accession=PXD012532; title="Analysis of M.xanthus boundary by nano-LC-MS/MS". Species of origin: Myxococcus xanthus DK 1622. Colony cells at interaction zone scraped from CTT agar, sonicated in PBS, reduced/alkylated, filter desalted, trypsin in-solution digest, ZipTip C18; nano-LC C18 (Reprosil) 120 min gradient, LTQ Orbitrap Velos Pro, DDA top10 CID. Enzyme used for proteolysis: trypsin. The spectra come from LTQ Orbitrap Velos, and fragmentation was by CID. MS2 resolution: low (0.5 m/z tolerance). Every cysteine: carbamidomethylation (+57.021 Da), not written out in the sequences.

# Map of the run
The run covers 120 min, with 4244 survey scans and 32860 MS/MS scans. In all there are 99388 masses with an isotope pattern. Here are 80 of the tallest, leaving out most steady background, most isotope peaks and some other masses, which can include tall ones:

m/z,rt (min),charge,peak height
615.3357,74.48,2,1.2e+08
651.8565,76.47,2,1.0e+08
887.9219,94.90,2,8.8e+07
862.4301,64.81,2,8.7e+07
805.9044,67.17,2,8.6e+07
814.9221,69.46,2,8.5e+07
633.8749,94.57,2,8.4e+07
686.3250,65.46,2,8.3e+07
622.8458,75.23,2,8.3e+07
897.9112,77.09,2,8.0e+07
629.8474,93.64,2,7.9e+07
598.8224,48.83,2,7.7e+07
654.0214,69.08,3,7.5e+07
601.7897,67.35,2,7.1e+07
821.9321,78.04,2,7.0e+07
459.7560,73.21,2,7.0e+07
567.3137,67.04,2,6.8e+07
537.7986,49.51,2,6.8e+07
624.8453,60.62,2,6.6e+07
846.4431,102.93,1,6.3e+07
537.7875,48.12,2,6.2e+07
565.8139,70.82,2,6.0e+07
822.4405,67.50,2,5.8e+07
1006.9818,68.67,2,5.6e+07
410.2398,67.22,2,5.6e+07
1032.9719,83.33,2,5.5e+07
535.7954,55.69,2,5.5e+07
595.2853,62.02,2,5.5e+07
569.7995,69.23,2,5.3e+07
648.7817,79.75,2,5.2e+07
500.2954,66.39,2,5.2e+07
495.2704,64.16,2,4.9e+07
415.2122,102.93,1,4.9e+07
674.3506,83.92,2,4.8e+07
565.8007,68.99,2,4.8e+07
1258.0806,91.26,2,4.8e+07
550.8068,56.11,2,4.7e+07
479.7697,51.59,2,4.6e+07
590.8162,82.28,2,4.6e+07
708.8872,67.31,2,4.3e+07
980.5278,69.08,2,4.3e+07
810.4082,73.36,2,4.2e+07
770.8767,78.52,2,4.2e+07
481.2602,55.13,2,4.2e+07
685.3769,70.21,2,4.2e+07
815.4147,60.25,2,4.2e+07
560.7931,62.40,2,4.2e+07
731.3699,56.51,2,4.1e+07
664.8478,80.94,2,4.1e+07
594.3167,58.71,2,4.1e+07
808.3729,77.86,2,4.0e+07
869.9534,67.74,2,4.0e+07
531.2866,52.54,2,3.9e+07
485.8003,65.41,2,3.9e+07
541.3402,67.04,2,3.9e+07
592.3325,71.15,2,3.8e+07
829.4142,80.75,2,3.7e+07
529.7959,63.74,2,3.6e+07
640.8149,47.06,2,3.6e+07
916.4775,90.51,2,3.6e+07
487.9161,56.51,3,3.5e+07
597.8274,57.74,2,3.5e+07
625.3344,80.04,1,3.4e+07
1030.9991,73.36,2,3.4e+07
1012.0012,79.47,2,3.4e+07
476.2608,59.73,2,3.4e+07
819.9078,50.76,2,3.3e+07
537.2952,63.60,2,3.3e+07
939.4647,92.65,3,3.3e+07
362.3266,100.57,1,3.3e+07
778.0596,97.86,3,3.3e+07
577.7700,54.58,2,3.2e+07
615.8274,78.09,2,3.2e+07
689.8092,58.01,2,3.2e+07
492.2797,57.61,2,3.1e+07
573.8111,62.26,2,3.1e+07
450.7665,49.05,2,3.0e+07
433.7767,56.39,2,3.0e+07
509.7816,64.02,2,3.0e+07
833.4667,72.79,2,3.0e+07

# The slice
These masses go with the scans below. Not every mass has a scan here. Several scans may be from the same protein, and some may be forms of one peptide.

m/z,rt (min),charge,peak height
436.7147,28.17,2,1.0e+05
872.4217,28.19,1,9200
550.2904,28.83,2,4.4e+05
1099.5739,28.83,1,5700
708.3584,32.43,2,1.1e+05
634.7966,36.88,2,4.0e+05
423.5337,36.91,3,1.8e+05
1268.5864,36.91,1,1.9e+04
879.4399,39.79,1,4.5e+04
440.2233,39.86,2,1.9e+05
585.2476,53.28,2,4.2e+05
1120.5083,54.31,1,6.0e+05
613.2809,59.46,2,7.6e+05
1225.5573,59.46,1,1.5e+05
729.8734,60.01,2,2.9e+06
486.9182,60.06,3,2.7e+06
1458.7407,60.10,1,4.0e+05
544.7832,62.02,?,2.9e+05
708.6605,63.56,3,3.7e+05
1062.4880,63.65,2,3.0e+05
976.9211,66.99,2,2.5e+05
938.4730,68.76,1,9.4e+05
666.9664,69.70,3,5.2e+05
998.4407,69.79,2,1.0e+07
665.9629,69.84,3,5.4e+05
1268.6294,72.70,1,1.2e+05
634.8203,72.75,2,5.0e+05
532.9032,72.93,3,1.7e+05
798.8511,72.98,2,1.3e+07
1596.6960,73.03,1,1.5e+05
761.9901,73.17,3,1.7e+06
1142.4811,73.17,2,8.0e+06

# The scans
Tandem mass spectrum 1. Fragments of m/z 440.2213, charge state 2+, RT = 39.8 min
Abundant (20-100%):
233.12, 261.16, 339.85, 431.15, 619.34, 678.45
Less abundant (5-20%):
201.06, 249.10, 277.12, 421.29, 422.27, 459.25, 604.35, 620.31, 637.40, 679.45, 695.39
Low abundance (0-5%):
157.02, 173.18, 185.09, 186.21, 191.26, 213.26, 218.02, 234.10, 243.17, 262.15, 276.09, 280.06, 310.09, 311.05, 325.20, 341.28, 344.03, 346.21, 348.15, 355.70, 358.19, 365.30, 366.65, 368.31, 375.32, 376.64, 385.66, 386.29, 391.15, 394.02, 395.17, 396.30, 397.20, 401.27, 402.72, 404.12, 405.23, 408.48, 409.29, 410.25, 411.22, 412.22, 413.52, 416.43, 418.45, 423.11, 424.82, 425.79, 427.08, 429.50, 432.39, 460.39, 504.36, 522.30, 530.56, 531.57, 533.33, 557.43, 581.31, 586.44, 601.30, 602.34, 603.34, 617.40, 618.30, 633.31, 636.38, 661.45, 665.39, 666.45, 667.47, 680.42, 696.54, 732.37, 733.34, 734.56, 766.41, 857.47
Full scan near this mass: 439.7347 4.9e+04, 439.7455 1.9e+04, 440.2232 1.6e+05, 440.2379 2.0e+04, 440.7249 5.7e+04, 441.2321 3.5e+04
Annotation: y3 at 358.19, y4 at 459.25, y5 at 619.34, y6 at 732.37, b3 at 421.29, b6 at 733.34, y3-NH3 at 341.28, a2 at 233.12, y2 or b2 at 261.16, precursor-H2O^2+ at 431.15, y4 isotope at 460.39, y5 isotope at 620.31
Top candidate: FICTPNK (secure, 99%)
Protein: Phosphoenolpyruvate carboxykinase [GTP] (pckG, Q1DCV2)

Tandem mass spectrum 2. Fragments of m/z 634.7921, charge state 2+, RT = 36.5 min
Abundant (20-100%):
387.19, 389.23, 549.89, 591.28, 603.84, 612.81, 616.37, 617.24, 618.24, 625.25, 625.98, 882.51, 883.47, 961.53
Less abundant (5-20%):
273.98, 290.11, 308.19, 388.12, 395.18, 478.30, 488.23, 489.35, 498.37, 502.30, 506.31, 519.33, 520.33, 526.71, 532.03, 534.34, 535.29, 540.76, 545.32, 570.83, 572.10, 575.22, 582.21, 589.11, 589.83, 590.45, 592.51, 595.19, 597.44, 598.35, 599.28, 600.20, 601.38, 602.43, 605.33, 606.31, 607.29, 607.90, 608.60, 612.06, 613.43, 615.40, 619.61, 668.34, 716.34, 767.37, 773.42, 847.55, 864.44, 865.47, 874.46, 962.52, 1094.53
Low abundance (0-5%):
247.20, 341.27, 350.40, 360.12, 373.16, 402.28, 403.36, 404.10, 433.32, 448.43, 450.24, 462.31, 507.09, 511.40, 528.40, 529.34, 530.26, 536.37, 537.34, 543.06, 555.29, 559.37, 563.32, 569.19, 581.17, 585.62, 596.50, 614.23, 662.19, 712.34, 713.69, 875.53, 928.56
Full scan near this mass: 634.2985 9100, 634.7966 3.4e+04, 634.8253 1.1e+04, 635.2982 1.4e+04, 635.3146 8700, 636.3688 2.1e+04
Annotation: y3 at 387.19, y4 at 502.30, y5 at 601.38, y6 at 716.34, y7 at 773.42, y8 at 874.46, y9 at 961.53, y10^2+ at 549.89, b3 at 308.19, b4 at 395.18, b7 at 668.34, b8 at 767.37, b9 at 882.51, b11 at 1094.53, b5-H2O at 478.30, b6-H2O at 535.29, b9-H2O at 864.44, y2 or b3-H2O at 290.11, precursor-H2O^2+ at 625.98, y3 isotope at 388.12, y8 isotope at 875.53, b9 isotope at 883.47, y9 isotope at 962.52
Top candidate: GLHSTGDVDPDR (secure, 99%)
Protein: Phosphoenolpyruvate carboxykinase [GTP] (pckG, Q1DCV2)

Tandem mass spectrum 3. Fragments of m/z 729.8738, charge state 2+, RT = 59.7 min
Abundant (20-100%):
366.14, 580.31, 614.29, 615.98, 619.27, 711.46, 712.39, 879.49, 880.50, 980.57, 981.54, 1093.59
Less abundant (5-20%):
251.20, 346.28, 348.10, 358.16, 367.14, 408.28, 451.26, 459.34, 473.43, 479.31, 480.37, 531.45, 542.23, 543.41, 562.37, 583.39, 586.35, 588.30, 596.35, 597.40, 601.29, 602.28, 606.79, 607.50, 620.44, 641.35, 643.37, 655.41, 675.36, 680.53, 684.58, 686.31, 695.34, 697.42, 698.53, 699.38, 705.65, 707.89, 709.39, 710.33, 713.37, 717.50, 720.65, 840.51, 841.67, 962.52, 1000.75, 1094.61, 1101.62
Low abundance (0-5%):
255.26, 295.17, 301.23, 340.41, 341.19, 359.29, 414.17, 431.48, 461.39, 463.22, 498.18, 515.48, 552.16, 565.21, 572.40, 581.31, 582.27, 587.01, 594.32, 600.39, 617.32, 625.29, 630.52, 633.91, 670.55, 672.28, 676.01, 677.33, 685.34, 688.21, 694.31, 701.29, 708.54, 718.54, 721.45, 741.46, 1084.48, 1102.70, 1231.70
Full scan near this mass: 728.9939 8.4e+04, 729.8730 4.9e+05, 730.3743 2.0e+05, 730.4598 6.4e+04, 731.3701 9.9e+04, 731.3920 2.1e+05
Against scan 1, this peptide measures about 579.30 Da heavier. Shared peaks include scan 1's y3, y4 and y5.
Annotation: y3 at 358.16, y4 at 459.34, y5 at 619.27, y7 at 879.49, y8 at 980.57, y9 at 1093.59, y10^2+ at 615.98, y11^2+ at 680.53, b3 at 366.14, b4 at 479.31, b5 at 580.31, b7 at 840.51, b9 at 1101.62, y3-NH3 at 341.19, y5-H2O at 601.29, y8-H2O at 962.52, b4-H2O at 461.39, b5-H2O at 562.37, b6-H2O at 709.39, a4 at 451.26, a6 at 699.38, y3 isotope at 359.29, b3 isotope at 367.14, b4 isotope at 480.37, b5 isotope at 581.31, y5 isotope at 620.44, b6-H2O isotope at 710.33, b7 isotope at 841.67, y7 isotope at 880.50, y8 isotope at 981.54, y9 isotope at 1094.61, b9 isotope at 1102.70
Top candidate: VEHLTFICTPNK (secure, 99%)
Protein: Phosphoenolpyruvate carboxykinase [GTP] (pckG, Q1DCV2)

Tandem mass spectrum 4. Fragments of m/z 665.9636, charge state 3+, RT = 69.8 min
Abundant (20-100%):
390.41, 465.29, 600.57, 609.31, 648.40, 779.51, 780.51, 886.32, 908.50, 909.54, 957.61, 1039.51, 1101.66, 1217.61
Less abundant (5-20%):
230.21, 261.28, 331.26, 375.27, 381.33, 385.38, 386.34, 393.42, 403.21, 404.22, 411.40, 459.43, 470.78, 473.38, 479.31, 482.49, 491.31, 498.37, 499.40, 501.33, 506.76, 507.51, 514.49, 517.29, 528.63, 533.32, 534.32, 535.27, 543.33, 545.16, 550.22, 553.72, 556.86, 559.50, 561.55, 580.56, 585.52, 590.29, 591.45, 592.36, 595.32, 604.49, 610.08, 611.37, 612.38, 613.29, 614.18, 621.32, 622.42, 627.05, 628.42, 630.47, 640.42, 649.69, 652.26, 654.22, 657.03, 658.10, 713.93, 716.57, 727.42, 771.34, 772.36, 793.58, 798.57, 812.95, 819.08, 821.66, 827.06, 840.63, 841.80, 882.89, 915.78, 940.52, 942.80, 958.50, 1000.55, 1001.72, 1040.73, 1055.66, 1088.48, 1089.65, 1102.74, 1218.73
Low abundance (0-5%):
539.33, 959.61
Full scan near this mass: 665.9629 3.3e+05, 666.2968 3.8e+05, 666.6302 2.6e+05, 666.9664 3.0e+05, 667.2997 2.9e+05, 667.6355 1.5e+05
Annotation: y3 at 411.40, y4 at 482.49, y7 at 779.51, y7^2+ at 390.41, y8 at 908.50, y9 at 1039.51, y10^2+ at 613.29, y12^2+ at 727.42, b6 at 543.33, b8 at 771.34, b9 at 957.61, b9^2+ at 479.31, b10 at 1088.48, b10^2+ at 545.16, b11 at 1217.61, b11^2+ at 609.31, b15^2+ at 793.58, y2-H2O at 230.21, y4-NH3 at 465.29, b7-NH3 at 640.42, b11-H2O^2+ at 600.57, y7 isotope at 780.51, y8 isotope at 909.54, b9 isotope at 958.50, b10 isotope at 1089.65, b11 isotope at 1218.73
Top candidate: TDAGPTNNWMEPEAAYTK (secure, 99%)
Protein: Phosphoenolpyruvate carboxykinase [GTP] (pckG, Q1DCV2)

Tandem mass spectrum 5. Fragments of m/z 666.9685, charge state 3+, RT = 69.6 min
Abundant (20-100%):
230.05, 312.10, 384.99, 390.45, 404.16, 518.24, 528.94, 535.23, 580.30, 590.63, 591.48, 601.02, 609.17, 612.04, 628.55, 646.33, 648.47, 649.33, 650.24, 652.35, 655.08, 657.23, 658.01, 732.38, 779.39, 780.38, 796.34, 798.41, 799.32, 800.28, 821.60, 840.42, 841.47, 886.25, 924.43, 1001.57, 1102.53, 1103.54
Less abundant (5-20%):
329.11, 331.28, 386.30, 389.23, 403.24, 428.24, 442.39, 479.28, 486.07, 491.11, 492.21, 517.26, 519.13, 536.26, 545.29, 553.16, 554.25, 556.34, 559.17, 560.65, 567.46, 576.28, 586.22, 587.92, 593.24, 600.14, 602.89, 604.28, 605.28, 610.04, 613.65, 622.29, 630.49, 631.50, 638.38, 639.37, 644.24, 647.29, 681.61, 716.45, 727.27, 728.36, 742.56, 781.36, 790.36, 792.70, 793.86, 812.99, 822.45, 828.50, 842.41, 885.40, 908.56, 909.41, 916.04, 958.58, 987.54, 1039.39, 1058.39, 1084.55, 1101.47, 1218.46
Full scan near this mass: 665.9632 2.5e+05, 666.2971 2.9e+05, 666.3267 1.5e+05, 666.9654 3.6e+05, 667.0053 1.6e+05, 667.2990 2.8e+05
Annotation: y5 at 553.16, y7 at 779.39, y8 at 908.56, y9 at 1039.39, y12^2+ at 727.27, b7 at 657.23, b9^2+ at 479.28, b11^2+ at 609.17, b12^2+ at 658.01
Top candidate: TDAGPTNNWMEPEAAYTK isolated at M+3 (favoured, 75%); alternatively TDAGPTNN[Deamidated]WMEPEAAYTK isolated at M+2 (outside chance, 10%)
Protein: Phosphoenolpyruvate carboxykinase [GTP] (pckG, Q1DCV2)

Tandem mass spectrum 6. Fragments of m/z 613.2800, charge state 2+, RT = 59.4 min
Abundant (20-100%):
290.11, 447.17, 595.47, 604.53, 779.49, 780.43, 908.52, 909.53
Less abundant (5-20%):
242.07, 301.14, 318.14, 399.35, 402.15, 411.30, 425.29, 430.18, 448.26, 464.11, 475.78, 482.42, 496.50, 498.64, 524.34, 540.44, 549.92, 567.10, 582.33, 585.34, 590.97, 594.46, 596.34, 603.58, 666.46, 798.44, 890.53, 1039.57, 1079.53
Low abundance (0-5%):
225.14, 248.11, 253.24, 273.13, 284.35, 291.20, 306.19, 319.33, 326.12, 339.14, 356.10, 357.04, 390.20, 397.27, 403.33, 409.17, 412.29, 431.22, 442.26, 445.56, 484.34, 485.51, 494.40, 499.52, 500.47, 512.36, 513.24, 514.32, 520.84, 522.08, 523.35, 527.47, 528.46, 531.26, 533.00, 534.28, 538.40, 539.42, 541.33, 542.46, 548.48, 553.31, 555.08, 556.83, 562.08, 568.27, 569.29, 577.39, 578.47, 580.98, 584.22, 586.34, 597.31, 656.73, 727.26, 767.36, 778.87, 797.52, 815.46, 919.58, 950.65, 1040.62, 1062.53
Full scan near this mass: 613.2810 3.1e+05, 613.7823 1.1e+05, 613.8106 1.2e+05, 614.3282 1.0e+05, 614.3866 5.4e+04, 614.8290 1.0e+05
Compared with scan 4, the neutral mass is about 770.32 Da lighter. The peaks in common include that scan's y3, y4, y7, y8 and y9. Moved by the same mass: scan 4's b10 to 318.14 (b2 here), b11 to 447.17 (b3 here).
Annotation: y3 at 411.30, y4 at 482.42, y5 at 553.31, y7 at 779.49, y8 at 908.52, y9 at 1039.57, b2 at 318.14, b3 at 447.17, b7 at 815.46, b9 at 1079.53, y8-H2O at 890.53, b3-NH3 at 430.18, a2 at 290.11, precursor-H2O^2+ at 604.53, y3 isotope at 412.29, b3-NH3 isotope at 431.22, b3 isotope at 448.26, y7 isotope at 780.43, y8 isotope at 909.53, y9 isotope at 1040.62
Top candidate: WMEPEAAYTK (secure, 99%)
Protein: Phosphoenolpyruvate carboxykinase [GTP] (pckG, Q1DCV2)

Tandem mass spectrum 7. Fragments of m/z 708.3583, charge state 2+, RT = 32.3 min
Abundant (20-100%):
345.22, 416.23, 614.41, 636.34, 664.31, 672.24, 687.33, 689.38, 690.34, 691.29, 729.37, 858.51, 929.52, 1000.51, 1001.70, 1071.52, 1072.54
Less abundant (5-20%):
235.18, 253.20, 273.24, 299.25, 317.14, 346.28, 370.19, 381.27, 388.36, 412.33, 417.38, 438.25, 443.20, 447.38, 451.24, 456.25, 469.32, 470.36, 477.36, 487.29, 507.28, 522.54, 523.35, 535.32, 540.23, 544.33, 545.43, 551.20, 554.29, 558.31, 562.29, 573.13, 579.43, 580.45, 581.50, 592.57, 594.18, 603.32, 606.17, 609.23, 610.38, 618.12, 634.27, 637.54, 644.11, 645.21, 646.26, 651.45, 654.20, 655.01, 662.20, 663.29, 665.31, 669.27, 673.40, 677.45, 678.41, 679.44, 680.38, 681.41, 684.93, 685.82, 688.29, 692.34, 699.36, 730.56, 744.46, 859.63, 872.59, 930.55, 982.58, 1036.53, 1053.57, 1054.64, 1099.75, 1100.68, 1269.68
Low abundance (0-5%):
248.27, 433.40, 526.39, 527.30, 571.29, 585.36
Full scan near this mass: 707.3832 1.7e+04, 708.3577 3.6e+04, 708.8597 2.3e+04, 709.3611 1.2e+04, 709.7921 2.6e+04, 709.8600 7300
Annotation: y2 at 248.27, y3 at 345.22, y5 at 544.33, y6 at 672.24, y7 at 729.37, y8 at 858.51, y9 at 929.52, y10 at 1000.51, y12^2+ at 614.41, b3 at 317.14, b5 at 487.29, b6 at 558.31, b7 at 687.33, b8 at 744.46, b11 at 1071.52, b13 at 1269.68, y5-H2O at 526.39, y5-NH3 at 527.30, b3-H2O at 299.25, b5-H2O at 469.32, b5-NH3 at 470.36, b6-H2O at 540.23, b7-H2O at 669.27, b11-H2O at 1053.57, y4 or b4 at 416.23, y10-H2O or b10-H2O at 982.58, precursor-H2O^2+ at 699.36, b7 isotope at 688.29, y7 isotope at 730.56, y8 isotope at 859.63, y9 isotope at 930.55, y10 isotope at 1001.70, b11 isotope at 1072.54
Top candidate: STQVAAEGQQAPTK (secure, 99%)
Protein: Phosphoenolpyruvate carboxykinase [GTP] (pckG, Q1DCV2)

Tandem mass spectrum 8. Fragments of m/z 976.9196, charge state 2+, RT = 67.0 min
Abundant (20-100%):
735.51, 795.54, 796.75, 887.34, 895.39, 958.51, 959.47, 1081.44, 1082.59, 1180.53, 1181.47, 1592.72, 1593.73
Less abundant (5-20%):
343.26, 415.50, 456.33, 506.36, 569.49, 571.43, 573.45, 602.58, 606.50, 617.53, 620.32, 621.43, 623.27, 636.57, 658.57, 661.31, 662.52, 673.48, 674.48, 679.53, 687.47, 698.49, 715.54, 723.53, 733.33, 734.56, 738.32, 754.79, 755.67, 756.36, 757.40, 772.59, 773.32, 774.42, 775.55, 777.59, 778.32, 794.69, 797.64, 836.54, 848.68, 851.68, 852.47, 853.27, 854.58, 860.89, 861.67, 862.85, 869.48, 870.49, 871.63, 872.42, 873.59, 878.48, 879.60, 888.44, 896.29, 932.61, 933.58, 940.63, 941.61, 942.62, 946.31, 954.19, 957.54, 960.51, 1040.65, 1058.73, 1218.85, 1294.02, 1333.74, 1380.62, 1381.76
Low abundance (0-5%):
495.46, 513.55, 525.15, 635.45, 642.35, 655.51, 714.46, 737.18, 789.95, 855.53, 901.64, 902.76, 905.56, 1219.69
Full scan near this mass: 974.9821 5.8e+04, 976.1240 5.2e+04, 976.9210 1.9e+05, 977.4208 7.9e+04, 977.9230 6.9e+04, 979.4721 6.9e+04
Annotation: y6 at 620.32, y7 at 735.51, y8 at 895.39, y9 at 1081.44, y10 at 1180.53, y12 at 1380.62, y14 at 1592.72, y15^2+ at 860.89, b7 at 773.32, b8 at 872.42, b3-H2O at 343.26, b6-H2O at 642.35, b7-NH3 at 756.36, y6 isotope at 621.43, b8 isotope at 873.59, y8 isotope at 896.29, y9 isotope at 1082.59, y10 isotope at 1181.47, y12 isotope at 1381.76, y14 isotope at 1593.73
Top candidate: MTQPDSIVWCDGSEAEK (secure, 99%)
Protein: Phosphoenolpyruvate carboxykinase [GTP] (pckG, Q1DCV2)

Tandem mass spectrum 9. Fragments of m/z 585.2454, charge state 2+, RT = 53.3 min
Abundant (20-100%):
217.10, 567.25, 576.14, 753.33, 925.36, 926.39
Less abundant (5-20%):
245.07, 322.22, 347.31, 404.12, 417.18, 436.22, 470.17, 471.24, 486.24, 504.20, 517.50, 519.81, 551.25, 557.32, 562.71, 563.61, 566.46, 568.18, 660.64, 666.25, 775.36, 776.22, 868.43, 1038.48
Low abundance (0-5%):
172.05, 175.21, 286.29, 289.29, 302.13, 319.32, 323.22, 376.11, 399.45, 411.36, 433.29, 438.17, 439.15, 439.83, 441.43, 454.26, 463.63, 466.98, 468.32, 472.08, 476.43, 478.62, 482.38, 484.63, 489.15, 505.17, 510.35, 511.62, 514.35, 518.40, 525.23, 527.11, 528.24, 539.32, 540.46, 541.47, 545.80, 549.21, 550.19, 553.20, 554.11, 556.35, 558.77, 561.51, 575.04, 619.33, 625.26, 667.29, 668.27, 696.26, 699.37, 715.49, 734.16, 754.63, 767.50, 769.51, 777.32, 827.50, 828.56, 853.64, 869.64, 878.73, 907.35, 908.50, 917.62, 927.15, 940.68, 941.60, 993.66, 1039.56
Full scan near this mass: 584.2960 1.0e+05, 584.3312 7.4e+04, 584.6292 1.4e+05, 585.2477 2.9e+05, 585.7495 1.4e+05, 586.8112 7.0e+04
Annotation: y1 at 175.21, y3 at 436.22, y4 at 551.25, y5 at 666.25, y6 at 753.33, y7 at 868.43, y8 at 925.36, y9 at 1038.48, y9^2+ at 519.81, b2 at 245.07, b3 at 302.13, b4 at 417.18, b5 at 504.20, b6 at 619.33, b7 at 734.16, y8-H2O at 907.35, b5-H2O at 486.24, a2 at 217.10, precursor-H2O^2+ at 576.14, b5 isotope at 505.17, y5 isotope at 667.29, y8 isotope at 926.39, y9 isotope at 1039.56
Top candidate: MLGDSDDFNR (secure, 99%)
Protein: Phosphoenolpyruvate carboxykinase [GTP] (pckG, Q1DCV2)

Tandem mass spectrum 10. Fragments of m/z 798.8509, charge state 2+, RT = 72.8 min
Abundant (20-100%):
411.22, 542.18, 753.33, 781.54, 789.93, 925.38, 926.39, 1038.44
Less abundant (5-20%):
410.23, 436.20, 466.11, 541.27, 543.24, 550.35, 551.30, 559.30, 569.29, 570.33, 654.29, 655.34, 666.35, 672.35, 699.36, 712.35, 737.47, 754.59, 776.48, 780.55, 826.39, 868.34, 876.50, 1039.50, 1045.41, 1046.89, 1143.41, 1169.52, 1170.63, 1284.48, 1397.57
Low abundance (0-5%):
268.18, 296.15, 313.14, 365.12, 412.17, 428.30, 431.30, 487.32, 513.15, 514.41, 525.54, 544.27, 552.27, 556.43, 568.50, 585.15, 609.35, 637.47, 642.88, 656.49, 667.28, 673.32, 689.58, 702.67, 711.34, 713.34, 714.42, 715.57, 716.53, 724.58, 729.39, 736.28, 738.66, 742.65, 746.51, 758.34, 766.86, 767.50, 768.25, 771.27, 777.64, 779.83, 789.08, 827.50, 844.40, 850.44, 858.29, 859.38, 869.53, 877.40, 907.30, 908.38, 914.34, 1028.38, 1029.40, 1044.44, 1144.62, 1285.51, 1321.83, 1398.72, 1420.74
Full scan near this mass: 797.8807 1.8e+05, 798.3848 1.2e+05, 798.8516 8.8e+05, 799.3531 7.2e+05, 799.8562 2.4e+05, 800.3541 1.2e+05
Compared with scan 9, this peptide measures about 427.21 Da heavier. Shared peaks include scan 9's y3, y4, y5, y6, y7, y8 and y9. Shifted by that mass: that scan's b2 to 672.35 (b6 here), b3 to 729.39 (b7 here), b4 to 844.40 (b8 here).
Annotation: y3 at 436.20, y4 at 551.30, y5 at 666.35, y6 at 753.33, y7 at 868.34, y8 at 925.38, y9 at 1038.44, y10 at 1169.52, y11 at 1284.48, y11^2+ at 642.88, y12 at 1397.57, y12^2+ at 699.36, b3 at 313.14, b4 at 428.30, b5 at 559.30, b6 at 672.35, b7 at 729.39, b8 at 844.40, y6-NH3 at 736.28, y7-H2O at 850.44, y8-H2O at 907.30, y8-NH3 at 908.38, b3-NH3 at 296.15, b4-H2O at 410.23, b4-NH3 at 411.22, b5-H2O at 541.27, b5-NH3 at 542.18, b6-H2O at 654.29, b6-NH3 at 655.34, b7-H2O at 711.34, b7-NH3 at 712.35, b8-H2O at 826.39, b9-NH3 at 914.34, b10-H2O at 1028.38, b11-H2O at 1143.41, precursor-H2O^2+ at 789.93, b4-NH3 isotope at 412.17, b5-NH3 isotope at 543.24, y4 isotope at 552.27, b6-NH3 isotope at 656.49, y5 isotope at 667.28, b6 isotope at 673.32, b7-NH3 isotope at 713.34, y7 isotope at 869.53, y8 isotope at 926.39, y9 isotope at 1039.50, y10 isotope at 1170.63, y11 isotope at 1285.51, y12 isotope at 1398.72
Top candidate: QALDMLGDSDDFNR (secure, 99%)
Protein: Phosphoenolpyruvate carboxykinase [GTP] (pckG, Q1DCV2)

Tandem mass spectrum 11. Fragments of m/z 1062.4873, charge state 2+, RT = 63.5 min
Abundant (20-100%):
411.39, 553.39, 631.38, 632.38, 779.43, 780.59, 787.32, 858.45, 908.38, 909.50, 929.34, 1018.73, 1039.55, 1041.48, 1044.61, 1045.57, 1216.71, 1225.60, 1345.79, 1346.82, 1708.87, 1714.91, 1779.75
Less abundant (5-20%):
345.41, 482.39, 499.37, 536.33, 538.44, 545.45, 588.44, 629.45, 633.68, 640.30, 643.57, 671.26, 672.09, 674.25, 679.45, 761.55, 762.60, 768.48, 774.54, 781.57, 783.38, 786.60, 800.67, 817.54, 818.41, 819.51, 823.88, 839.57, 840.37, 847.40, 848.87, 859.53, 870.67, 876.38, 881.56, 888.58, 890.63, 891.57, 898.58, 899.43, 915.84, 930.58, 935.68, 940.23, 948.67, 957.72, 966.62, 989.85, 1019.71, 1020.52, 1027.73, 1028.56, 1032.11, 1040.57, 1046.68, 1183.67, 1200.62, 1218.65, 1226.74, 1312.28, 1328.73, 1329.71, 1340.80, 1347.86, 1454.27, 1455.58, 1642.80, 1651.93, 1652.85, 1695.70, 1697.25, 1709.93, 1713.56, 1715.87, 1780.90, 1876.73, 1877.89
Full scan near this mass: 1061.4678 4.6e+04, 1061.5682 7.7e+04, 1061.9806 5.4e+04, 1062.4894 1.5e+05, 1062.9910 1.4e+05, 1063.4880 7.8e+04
Compared with scan 4, the neutral mass is about 128.09 Da heavier. The peaks in common include scan 4's y3, y4, y7, y8 and y9. Shifted by that mass: scan 4's b6 to 671.26 (b7 here), b8 to 899.43 (b9 here), b10 to 1216.71 (b11 here), b11 to 1345.79 (b12 here).
Annotation: y3 at 411.39, y4 at 482.39, y7 at 779.43, y8 at 908.38, y9 at 1039.55, y10 at 1225.60, y14 at 1651.93, y15 at 1708.87, y16 at 1779.75, b3 at 345.41, b7 at 671.26, b9 at 899.43, b11 at 1216.71, b12 at 1345.79, b15 at 1642.80, y5-NH3 at 536.33, b8-NH3 at 768.48, b12-NH3 at 1328.73, y5 or b6-NH3 at 553.39, b9-H2O or y16-H2O^2+ at 881.56, y16^2+ or y8-H2O at 890.63, y7 isotope at 780.59, y9 isotope at 1040.57, y10 isotope at 1226.74, b12-NH3 isotope at 1329.71, b12 isotope at 1346.82, y14 isotope at 1652.85, y15 isotope at 1709.93, y16 isotope at 1780.90
Top candidate: KTDAGPTNNWMEPEAAYTK (secure, 99%)
Protein: Phosphoenolpyruvate carboxykinase [GTP] (pckG, Q1DCV2)

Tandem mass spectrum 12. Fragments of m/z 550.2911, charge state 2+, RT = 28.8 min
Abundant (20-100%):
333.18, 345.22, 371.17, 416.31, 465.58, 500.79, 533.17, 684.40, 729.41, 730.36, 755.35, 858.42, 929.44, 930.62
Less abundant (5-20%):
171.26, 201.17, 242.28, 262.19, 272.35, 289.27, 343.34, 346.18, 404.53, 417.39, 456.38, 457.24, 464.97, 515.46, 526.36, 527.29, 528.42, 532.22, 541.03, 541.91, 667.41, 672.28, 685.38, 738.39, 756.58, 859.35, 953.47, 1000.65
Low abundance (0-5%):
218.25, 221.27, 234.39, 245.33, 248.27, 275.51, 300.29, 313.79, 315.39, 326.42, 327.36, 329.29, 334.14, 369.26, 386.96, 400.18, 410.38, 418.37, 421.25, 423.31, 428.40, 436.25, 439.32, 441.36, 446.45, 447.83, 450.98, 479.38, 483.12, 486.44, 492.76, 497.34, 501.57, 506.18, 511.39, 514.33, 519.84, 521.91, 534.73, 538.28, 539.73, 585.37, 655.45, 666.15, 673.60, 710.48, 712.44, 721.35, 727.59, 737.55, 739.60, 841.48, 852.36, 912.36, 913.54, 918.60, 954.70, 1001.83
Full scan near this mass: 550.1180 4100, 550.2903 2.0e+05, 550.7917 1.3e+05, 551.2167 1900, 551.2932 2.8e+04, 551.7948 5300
Compared with scan 7, the neutral mass is about 316.13 Da lighter. Shared peaks include scan 7's y2, y3, y6, y7, y8 and y9. Shifted by that mass: that scan's b5 to 171.26 (b2 here), b6 to 242.28 (b3 here), b7 to 371.17 (b4 here), b11 to 755.35 (b8 here), b13 to 953.47 (b10 here).
Annotation: y2 at 248.27, y3 at 345.22, y4 at 416.31, y6 at 672.28, y7 at 729.41, y8 at 858.42, y9 at 929.44, y9^2+ at 465.58, y10^2+ at 500.79, b2 at 171.26, b3 at 242.28, b4 at 371.17, b7 at 684.40, b8 at 755.35, b9 at 852.36, b10 at 953.47, y5-H2O at 526.36, y5-NH3 at 527.29, b6-H2O at 538.28, b7-NH3 at 667.41, b8-NH3 at 738.39, y4 isotope at 417.39, y5-NH3 isotope at 528.42, b7 isotope at 685.38, y7 isotope at 730.36, y8 isotope at 859.35, y9 isotope at 930.62
Top candidate: VAAEGQQAPTK (secure, 99%)
Protein: Phosphoenolpyruvate carboxykinase [GTP] (pckG, Q1DCV2)

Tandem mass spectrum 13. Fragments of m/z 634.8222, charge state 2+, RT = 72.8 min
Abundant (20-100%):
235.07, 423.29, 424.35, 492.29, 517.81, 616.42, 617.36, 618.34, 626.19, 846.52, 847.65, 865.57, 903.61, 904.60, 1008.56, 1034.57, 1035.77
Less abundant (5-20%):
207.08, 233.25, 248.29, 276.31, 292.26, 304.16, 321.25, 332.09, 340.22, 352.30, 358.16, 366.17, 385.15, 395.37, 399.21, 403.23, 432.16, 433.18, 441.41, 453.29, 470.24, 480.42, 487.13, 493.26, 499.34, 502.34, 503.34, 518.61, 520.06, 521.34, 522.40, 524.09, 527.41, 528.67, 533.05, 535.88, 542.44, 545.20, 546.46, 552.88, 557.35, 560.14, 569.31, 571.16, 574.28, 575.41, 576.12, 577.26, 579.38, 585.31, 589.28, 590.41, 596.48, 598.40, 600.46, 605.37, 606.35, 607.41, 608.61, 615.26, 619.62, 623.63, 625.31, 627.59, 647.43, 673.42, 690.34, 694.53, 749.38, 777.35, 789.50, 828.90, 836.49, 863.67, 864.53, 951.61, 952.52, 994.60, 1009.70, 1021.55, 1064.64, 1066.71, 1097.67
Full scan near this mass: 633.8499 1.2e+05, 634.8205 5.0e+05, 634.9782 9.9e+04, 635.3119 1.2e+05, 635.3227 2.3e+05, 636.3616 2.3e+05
Annotation: y2 at 248.29, y3 at 395.37, y4 at 492.29, y5 at 579.38, y7 at 749.38, y8 at 846.52, y9 at 903.61, y10 at 1034.57, y10^2+ at 517.81, b2 at 235.07, b3 at 366.17, b4 at 423.29, b7 at 690.34, b8 at 777.35, b10 at 1021.55, b5-H2O at 502.34, b6-H2O at 615.26, a2 at 207.08, a6 at 605.37, precursor-H2O^2+ at 626.19, y4 isotope at 493.26, y8 isotope at 847.65, y9 isotope at 904.60
Top candidate: YAMGPIGSPFTK (secure, 99%)
Protein: Phosphoenolpyruvate carboxykinase [GTP] (pckG, Q1DCV2)

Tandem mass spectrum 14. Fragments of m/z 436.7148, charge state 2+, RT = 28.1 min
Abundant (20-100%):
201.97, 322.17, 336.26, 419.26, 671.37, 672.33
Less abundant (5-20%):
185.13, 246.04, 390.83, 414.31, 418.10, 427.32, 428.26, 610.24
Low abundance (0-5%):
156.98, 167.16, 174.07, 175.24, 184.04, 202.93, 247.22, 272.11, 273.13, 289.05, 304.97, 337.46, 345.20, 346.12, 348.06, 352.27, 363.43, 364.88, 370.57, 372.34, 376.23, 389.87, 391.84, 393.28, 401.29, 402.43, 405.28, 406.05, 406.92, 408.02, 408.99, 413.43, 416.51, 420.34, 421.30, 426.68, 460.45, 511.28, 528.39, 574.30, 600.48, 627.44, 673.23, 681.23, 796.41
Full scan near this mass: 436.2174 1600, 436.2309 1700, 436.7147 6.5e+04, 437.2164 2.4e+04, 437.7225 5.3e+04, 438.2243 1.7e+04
Annotation: y1 at 175.24, y2 at 246.04, y3 at 345.20, y5 at 574.30, y6 at 671.37, y6^2+ at 336.26, y7^2+ at 393.28, b2 at 201.97, b2-NH3 at 185.13, b6-NH3 at 610.24, precursor-H2O^2+ at 427.32, y6 isotope at 672.33
Top candidate: SNPNDVAR (secure, 99%)
Protein: Phosphoenolpyruvate carboxykinase [GTP] (pckG, Q1DCV2)

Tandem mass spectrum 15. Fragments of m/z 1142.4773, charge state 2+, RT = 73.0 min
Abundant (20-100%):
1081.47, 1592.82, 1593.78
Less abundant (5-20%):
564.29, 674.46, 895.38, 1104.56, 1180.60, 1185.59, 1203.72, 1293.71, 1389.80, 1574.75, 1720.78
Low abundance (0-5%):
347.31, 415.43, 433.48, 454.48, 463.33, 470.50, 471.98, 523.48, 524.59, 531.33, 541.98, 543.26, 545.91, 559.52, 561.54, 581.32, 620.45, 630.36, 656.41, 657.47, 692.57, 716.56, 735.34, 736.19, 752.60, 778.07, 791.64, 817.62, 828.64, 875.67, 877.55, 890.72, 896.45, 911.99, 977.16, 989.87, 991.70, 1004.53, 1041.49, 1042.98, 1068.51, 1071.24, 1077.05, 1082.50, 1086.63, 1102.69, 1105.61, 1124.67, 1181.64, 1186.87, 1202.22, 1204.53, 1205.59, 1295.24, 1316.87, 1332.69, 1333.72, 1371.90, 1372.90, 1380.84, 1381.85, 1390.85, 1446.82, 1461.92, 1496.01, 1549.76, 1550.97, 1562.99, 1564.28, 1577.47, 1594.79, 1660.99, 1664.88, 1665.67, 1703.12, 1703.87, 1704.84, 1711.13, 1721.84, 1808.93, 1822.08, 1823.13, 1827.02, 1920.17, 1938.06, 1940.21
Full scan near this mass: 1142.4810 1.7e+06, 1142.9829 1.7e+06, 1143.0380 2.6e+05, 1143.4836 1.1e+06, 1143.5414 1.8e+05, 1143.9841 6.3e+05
Compared with scan 8, the neutral mass is about 331.12 Da heavier. The peaks in common include scan 8's y6, y7, y8, y9, y10, y12 and y14. Shifted by that mass: that scan's b7 to 1104.56 (b10 here), b8 to 1203.72 (b11 here).
Annotation: y6 at 620.45, y7 at 735.34, y8 at 895.38, y9 at 1081.47, y10 at 1180.60, y11 at 1293.71, y12 at 1380.84, y14 at 1592.82, y15 at 1720.78, y17^2+ at 977.16, b4 at 463.33, b5 at 564.29, b6 at 692.57, b10 at 1104.56, b11 at 1203.72, b12 at 1389.80, b13 at 1549.76, b14 at 1664.88, b17 at 1938.06, y8-H2O at 877.55, y14-H2O at 1574.75, b6-H2O at 674.46, b10-H2O at 1086.63, b11-H2O at 1185.59, y7 isotope at 736.19, y8 isotope at 896.45, y9 isotope at 1082.50, b10 isotope at 1105.61, y10 isotope at 1181.64, b11 isotope at 1204.53, b12 isotope at 1390.85, y14 isotope at 1593.78
Top candidate: MAEMTQPDSIVWCDGSEAEK (secure, 99%)
Protein: Phosphoenolpyruvate carboxykinase [GTP] (pckG, Q1DCV2)

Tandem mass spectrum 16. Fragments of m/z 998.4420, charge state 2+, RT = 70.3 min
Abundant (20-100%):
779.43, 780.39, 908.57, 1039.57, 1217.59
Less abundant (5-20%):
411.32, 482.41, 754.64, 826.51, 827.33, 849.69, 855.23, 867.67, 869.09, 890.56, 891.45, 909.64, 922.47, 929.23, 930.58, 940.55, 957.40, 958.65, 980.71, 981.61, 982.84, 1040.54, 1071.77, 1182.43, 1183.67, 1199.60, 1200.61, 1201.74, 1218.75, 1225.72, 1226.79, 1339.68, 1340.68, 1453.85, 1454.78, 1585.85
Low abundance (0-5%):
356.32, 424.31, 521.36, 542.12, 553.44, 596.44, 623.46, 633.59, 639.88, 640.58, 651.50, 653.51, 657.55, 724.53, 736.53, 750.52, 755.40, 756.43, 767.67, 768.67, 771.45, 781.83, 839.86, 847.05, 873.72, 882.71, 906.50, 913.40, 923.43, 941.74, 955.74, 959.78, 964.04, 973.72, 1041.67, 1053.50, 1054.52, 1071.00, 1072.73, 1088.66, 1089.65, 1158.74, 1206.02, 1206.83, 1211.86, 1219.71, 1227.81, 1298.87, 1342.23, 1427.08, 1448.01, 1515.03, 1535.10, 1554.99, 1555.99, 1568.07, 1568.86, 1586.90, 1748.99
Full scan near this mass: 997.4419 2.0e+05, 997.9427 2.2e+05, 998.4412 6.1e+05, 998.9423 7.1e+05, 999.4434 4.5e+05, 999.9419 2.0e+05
The same neutral mass as scan 4, in a different charge state. Recurring here: scan 4's b8, b10, b11, y3, y4, y7, y8 and y9.
Annotation: y3 at 411.32, y4 at 482.41, y5 at 553.44, y7 at 779.43, y8 at 908.57, y9 at 1039.57, y10 at 1225.72, y11 at 1339.68, y12 at 1453.85, y14^2+ at 826.51, y15^2+ at 855.23, b8 at 771.45, b10 at 1088.66, b11 at 1217.59, b15 at 1585.85, b5-H2O at 424.31, b9-NH3 at 940.55, b11-H2O at 1199.60, b11-NH3 at 1200.61, y8-H2O or y16^2+ at 890.56, y7 isotope at 780.39, y8 isotope at 909.64, b9-NH3 isotope at 941.74, y9 isotope at 1040.54, b11-NH3 isotope at 1201.74, b11 isotope at 1218.75, y10 isotope at 1226.79, y11 isotope at 1340.68, b15 isotope at 1586.90
Top candidate: TDAGPTNNWMEPEAAYTK (secure, 99%)
Protein: Phosphoenolpyruvate carboxykinase [GTP] (pckG, Q1DCV2)

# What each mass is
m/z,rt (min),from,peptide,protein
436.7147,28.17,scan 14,SNPNDVAR,pckG
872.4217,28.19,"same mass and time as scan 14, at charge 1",SNPNDVAR,pckG
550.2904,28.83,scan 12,VAAEGQQAPTK,pckG
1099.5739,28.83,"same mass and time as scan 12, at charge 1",VAAEGQQAPTK,pckG
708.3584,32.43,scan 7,STQVAAEGQQAPTK,pckG
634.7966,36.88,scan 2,GLHSTGDVDPDR,pckG
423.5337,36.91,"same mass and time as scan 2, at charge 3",GLHSTGDVDPDR,pckG
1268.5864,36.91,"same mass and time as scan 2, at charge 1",GLHSTGDVDPDR,pckG
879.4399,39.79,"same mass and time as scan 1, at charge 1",FICTPNK,pckG
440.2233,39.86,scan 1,FICTPNK,pckG
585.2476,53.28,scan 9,MLGDSDDFNR,pckG
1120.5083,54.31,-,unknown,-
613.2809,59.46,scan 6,WMEPEAAYTK,pckG
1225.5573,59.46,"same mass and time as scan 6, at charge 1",WMEPEAAYTK,pckG
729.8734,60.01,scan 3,VEHLTFICTPNK,pckG
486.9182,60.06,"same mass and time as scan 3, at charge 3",VEHLTFICTPNK,pckG
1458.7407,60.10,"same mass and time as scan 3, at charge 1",VEHLTFICTPNK,pckG
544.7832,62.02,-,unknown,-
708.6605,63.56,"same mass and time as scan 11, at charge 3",KTDAGPTNNWMEPEAAYTK,pckG
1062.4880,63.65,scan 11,KTDAGPTNNWMEPEAAYTK,pckG
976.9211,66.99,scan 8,MTQPDSIVWCDGSEAEK,pckG
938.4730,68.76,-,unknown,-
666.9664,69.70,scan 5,TDAGPTNNWMEPEAAYTK isolated at M+3 (uncertain),pckG
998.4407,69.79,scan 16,TDAGPTNNWMEPEAAYTK,pckG
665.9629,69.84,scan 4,TDAGPTNNWMEPEAAYTK,pckG
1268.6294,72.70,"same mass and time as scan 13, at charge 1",YAMGPIGSPFTK,pckG
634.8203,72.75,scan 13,YAMGPIGSPFTK,pckG
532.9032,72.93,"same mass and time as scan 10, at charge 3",QALDMLGDSDDFNR,pckG
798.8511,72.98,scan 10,QALDMLGDSDDFNR,pckG
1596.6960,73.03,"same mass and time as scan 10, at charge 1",QALDMLGDSDDFNR,pckG
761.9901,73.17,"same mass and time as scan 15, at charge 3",MAEMTQPDSIVWCDGSEAEK,pckG
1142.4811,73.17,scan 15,MAEMTQPDSIVWCDGSEAEK,pckG

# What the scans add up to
- Scans 1, 2, 3, 4, 5, 6, 7, 8, 9, 10, 11, 12, 13, 14, 15 and 16: 14 peptides of Phosphoenolpyruvate carboxykinase [GTP] (pckG, Q1DCV2). These scans cover residues 3-16, 27-46, 75-112, 131-142 and 166-191 of its 597 residues.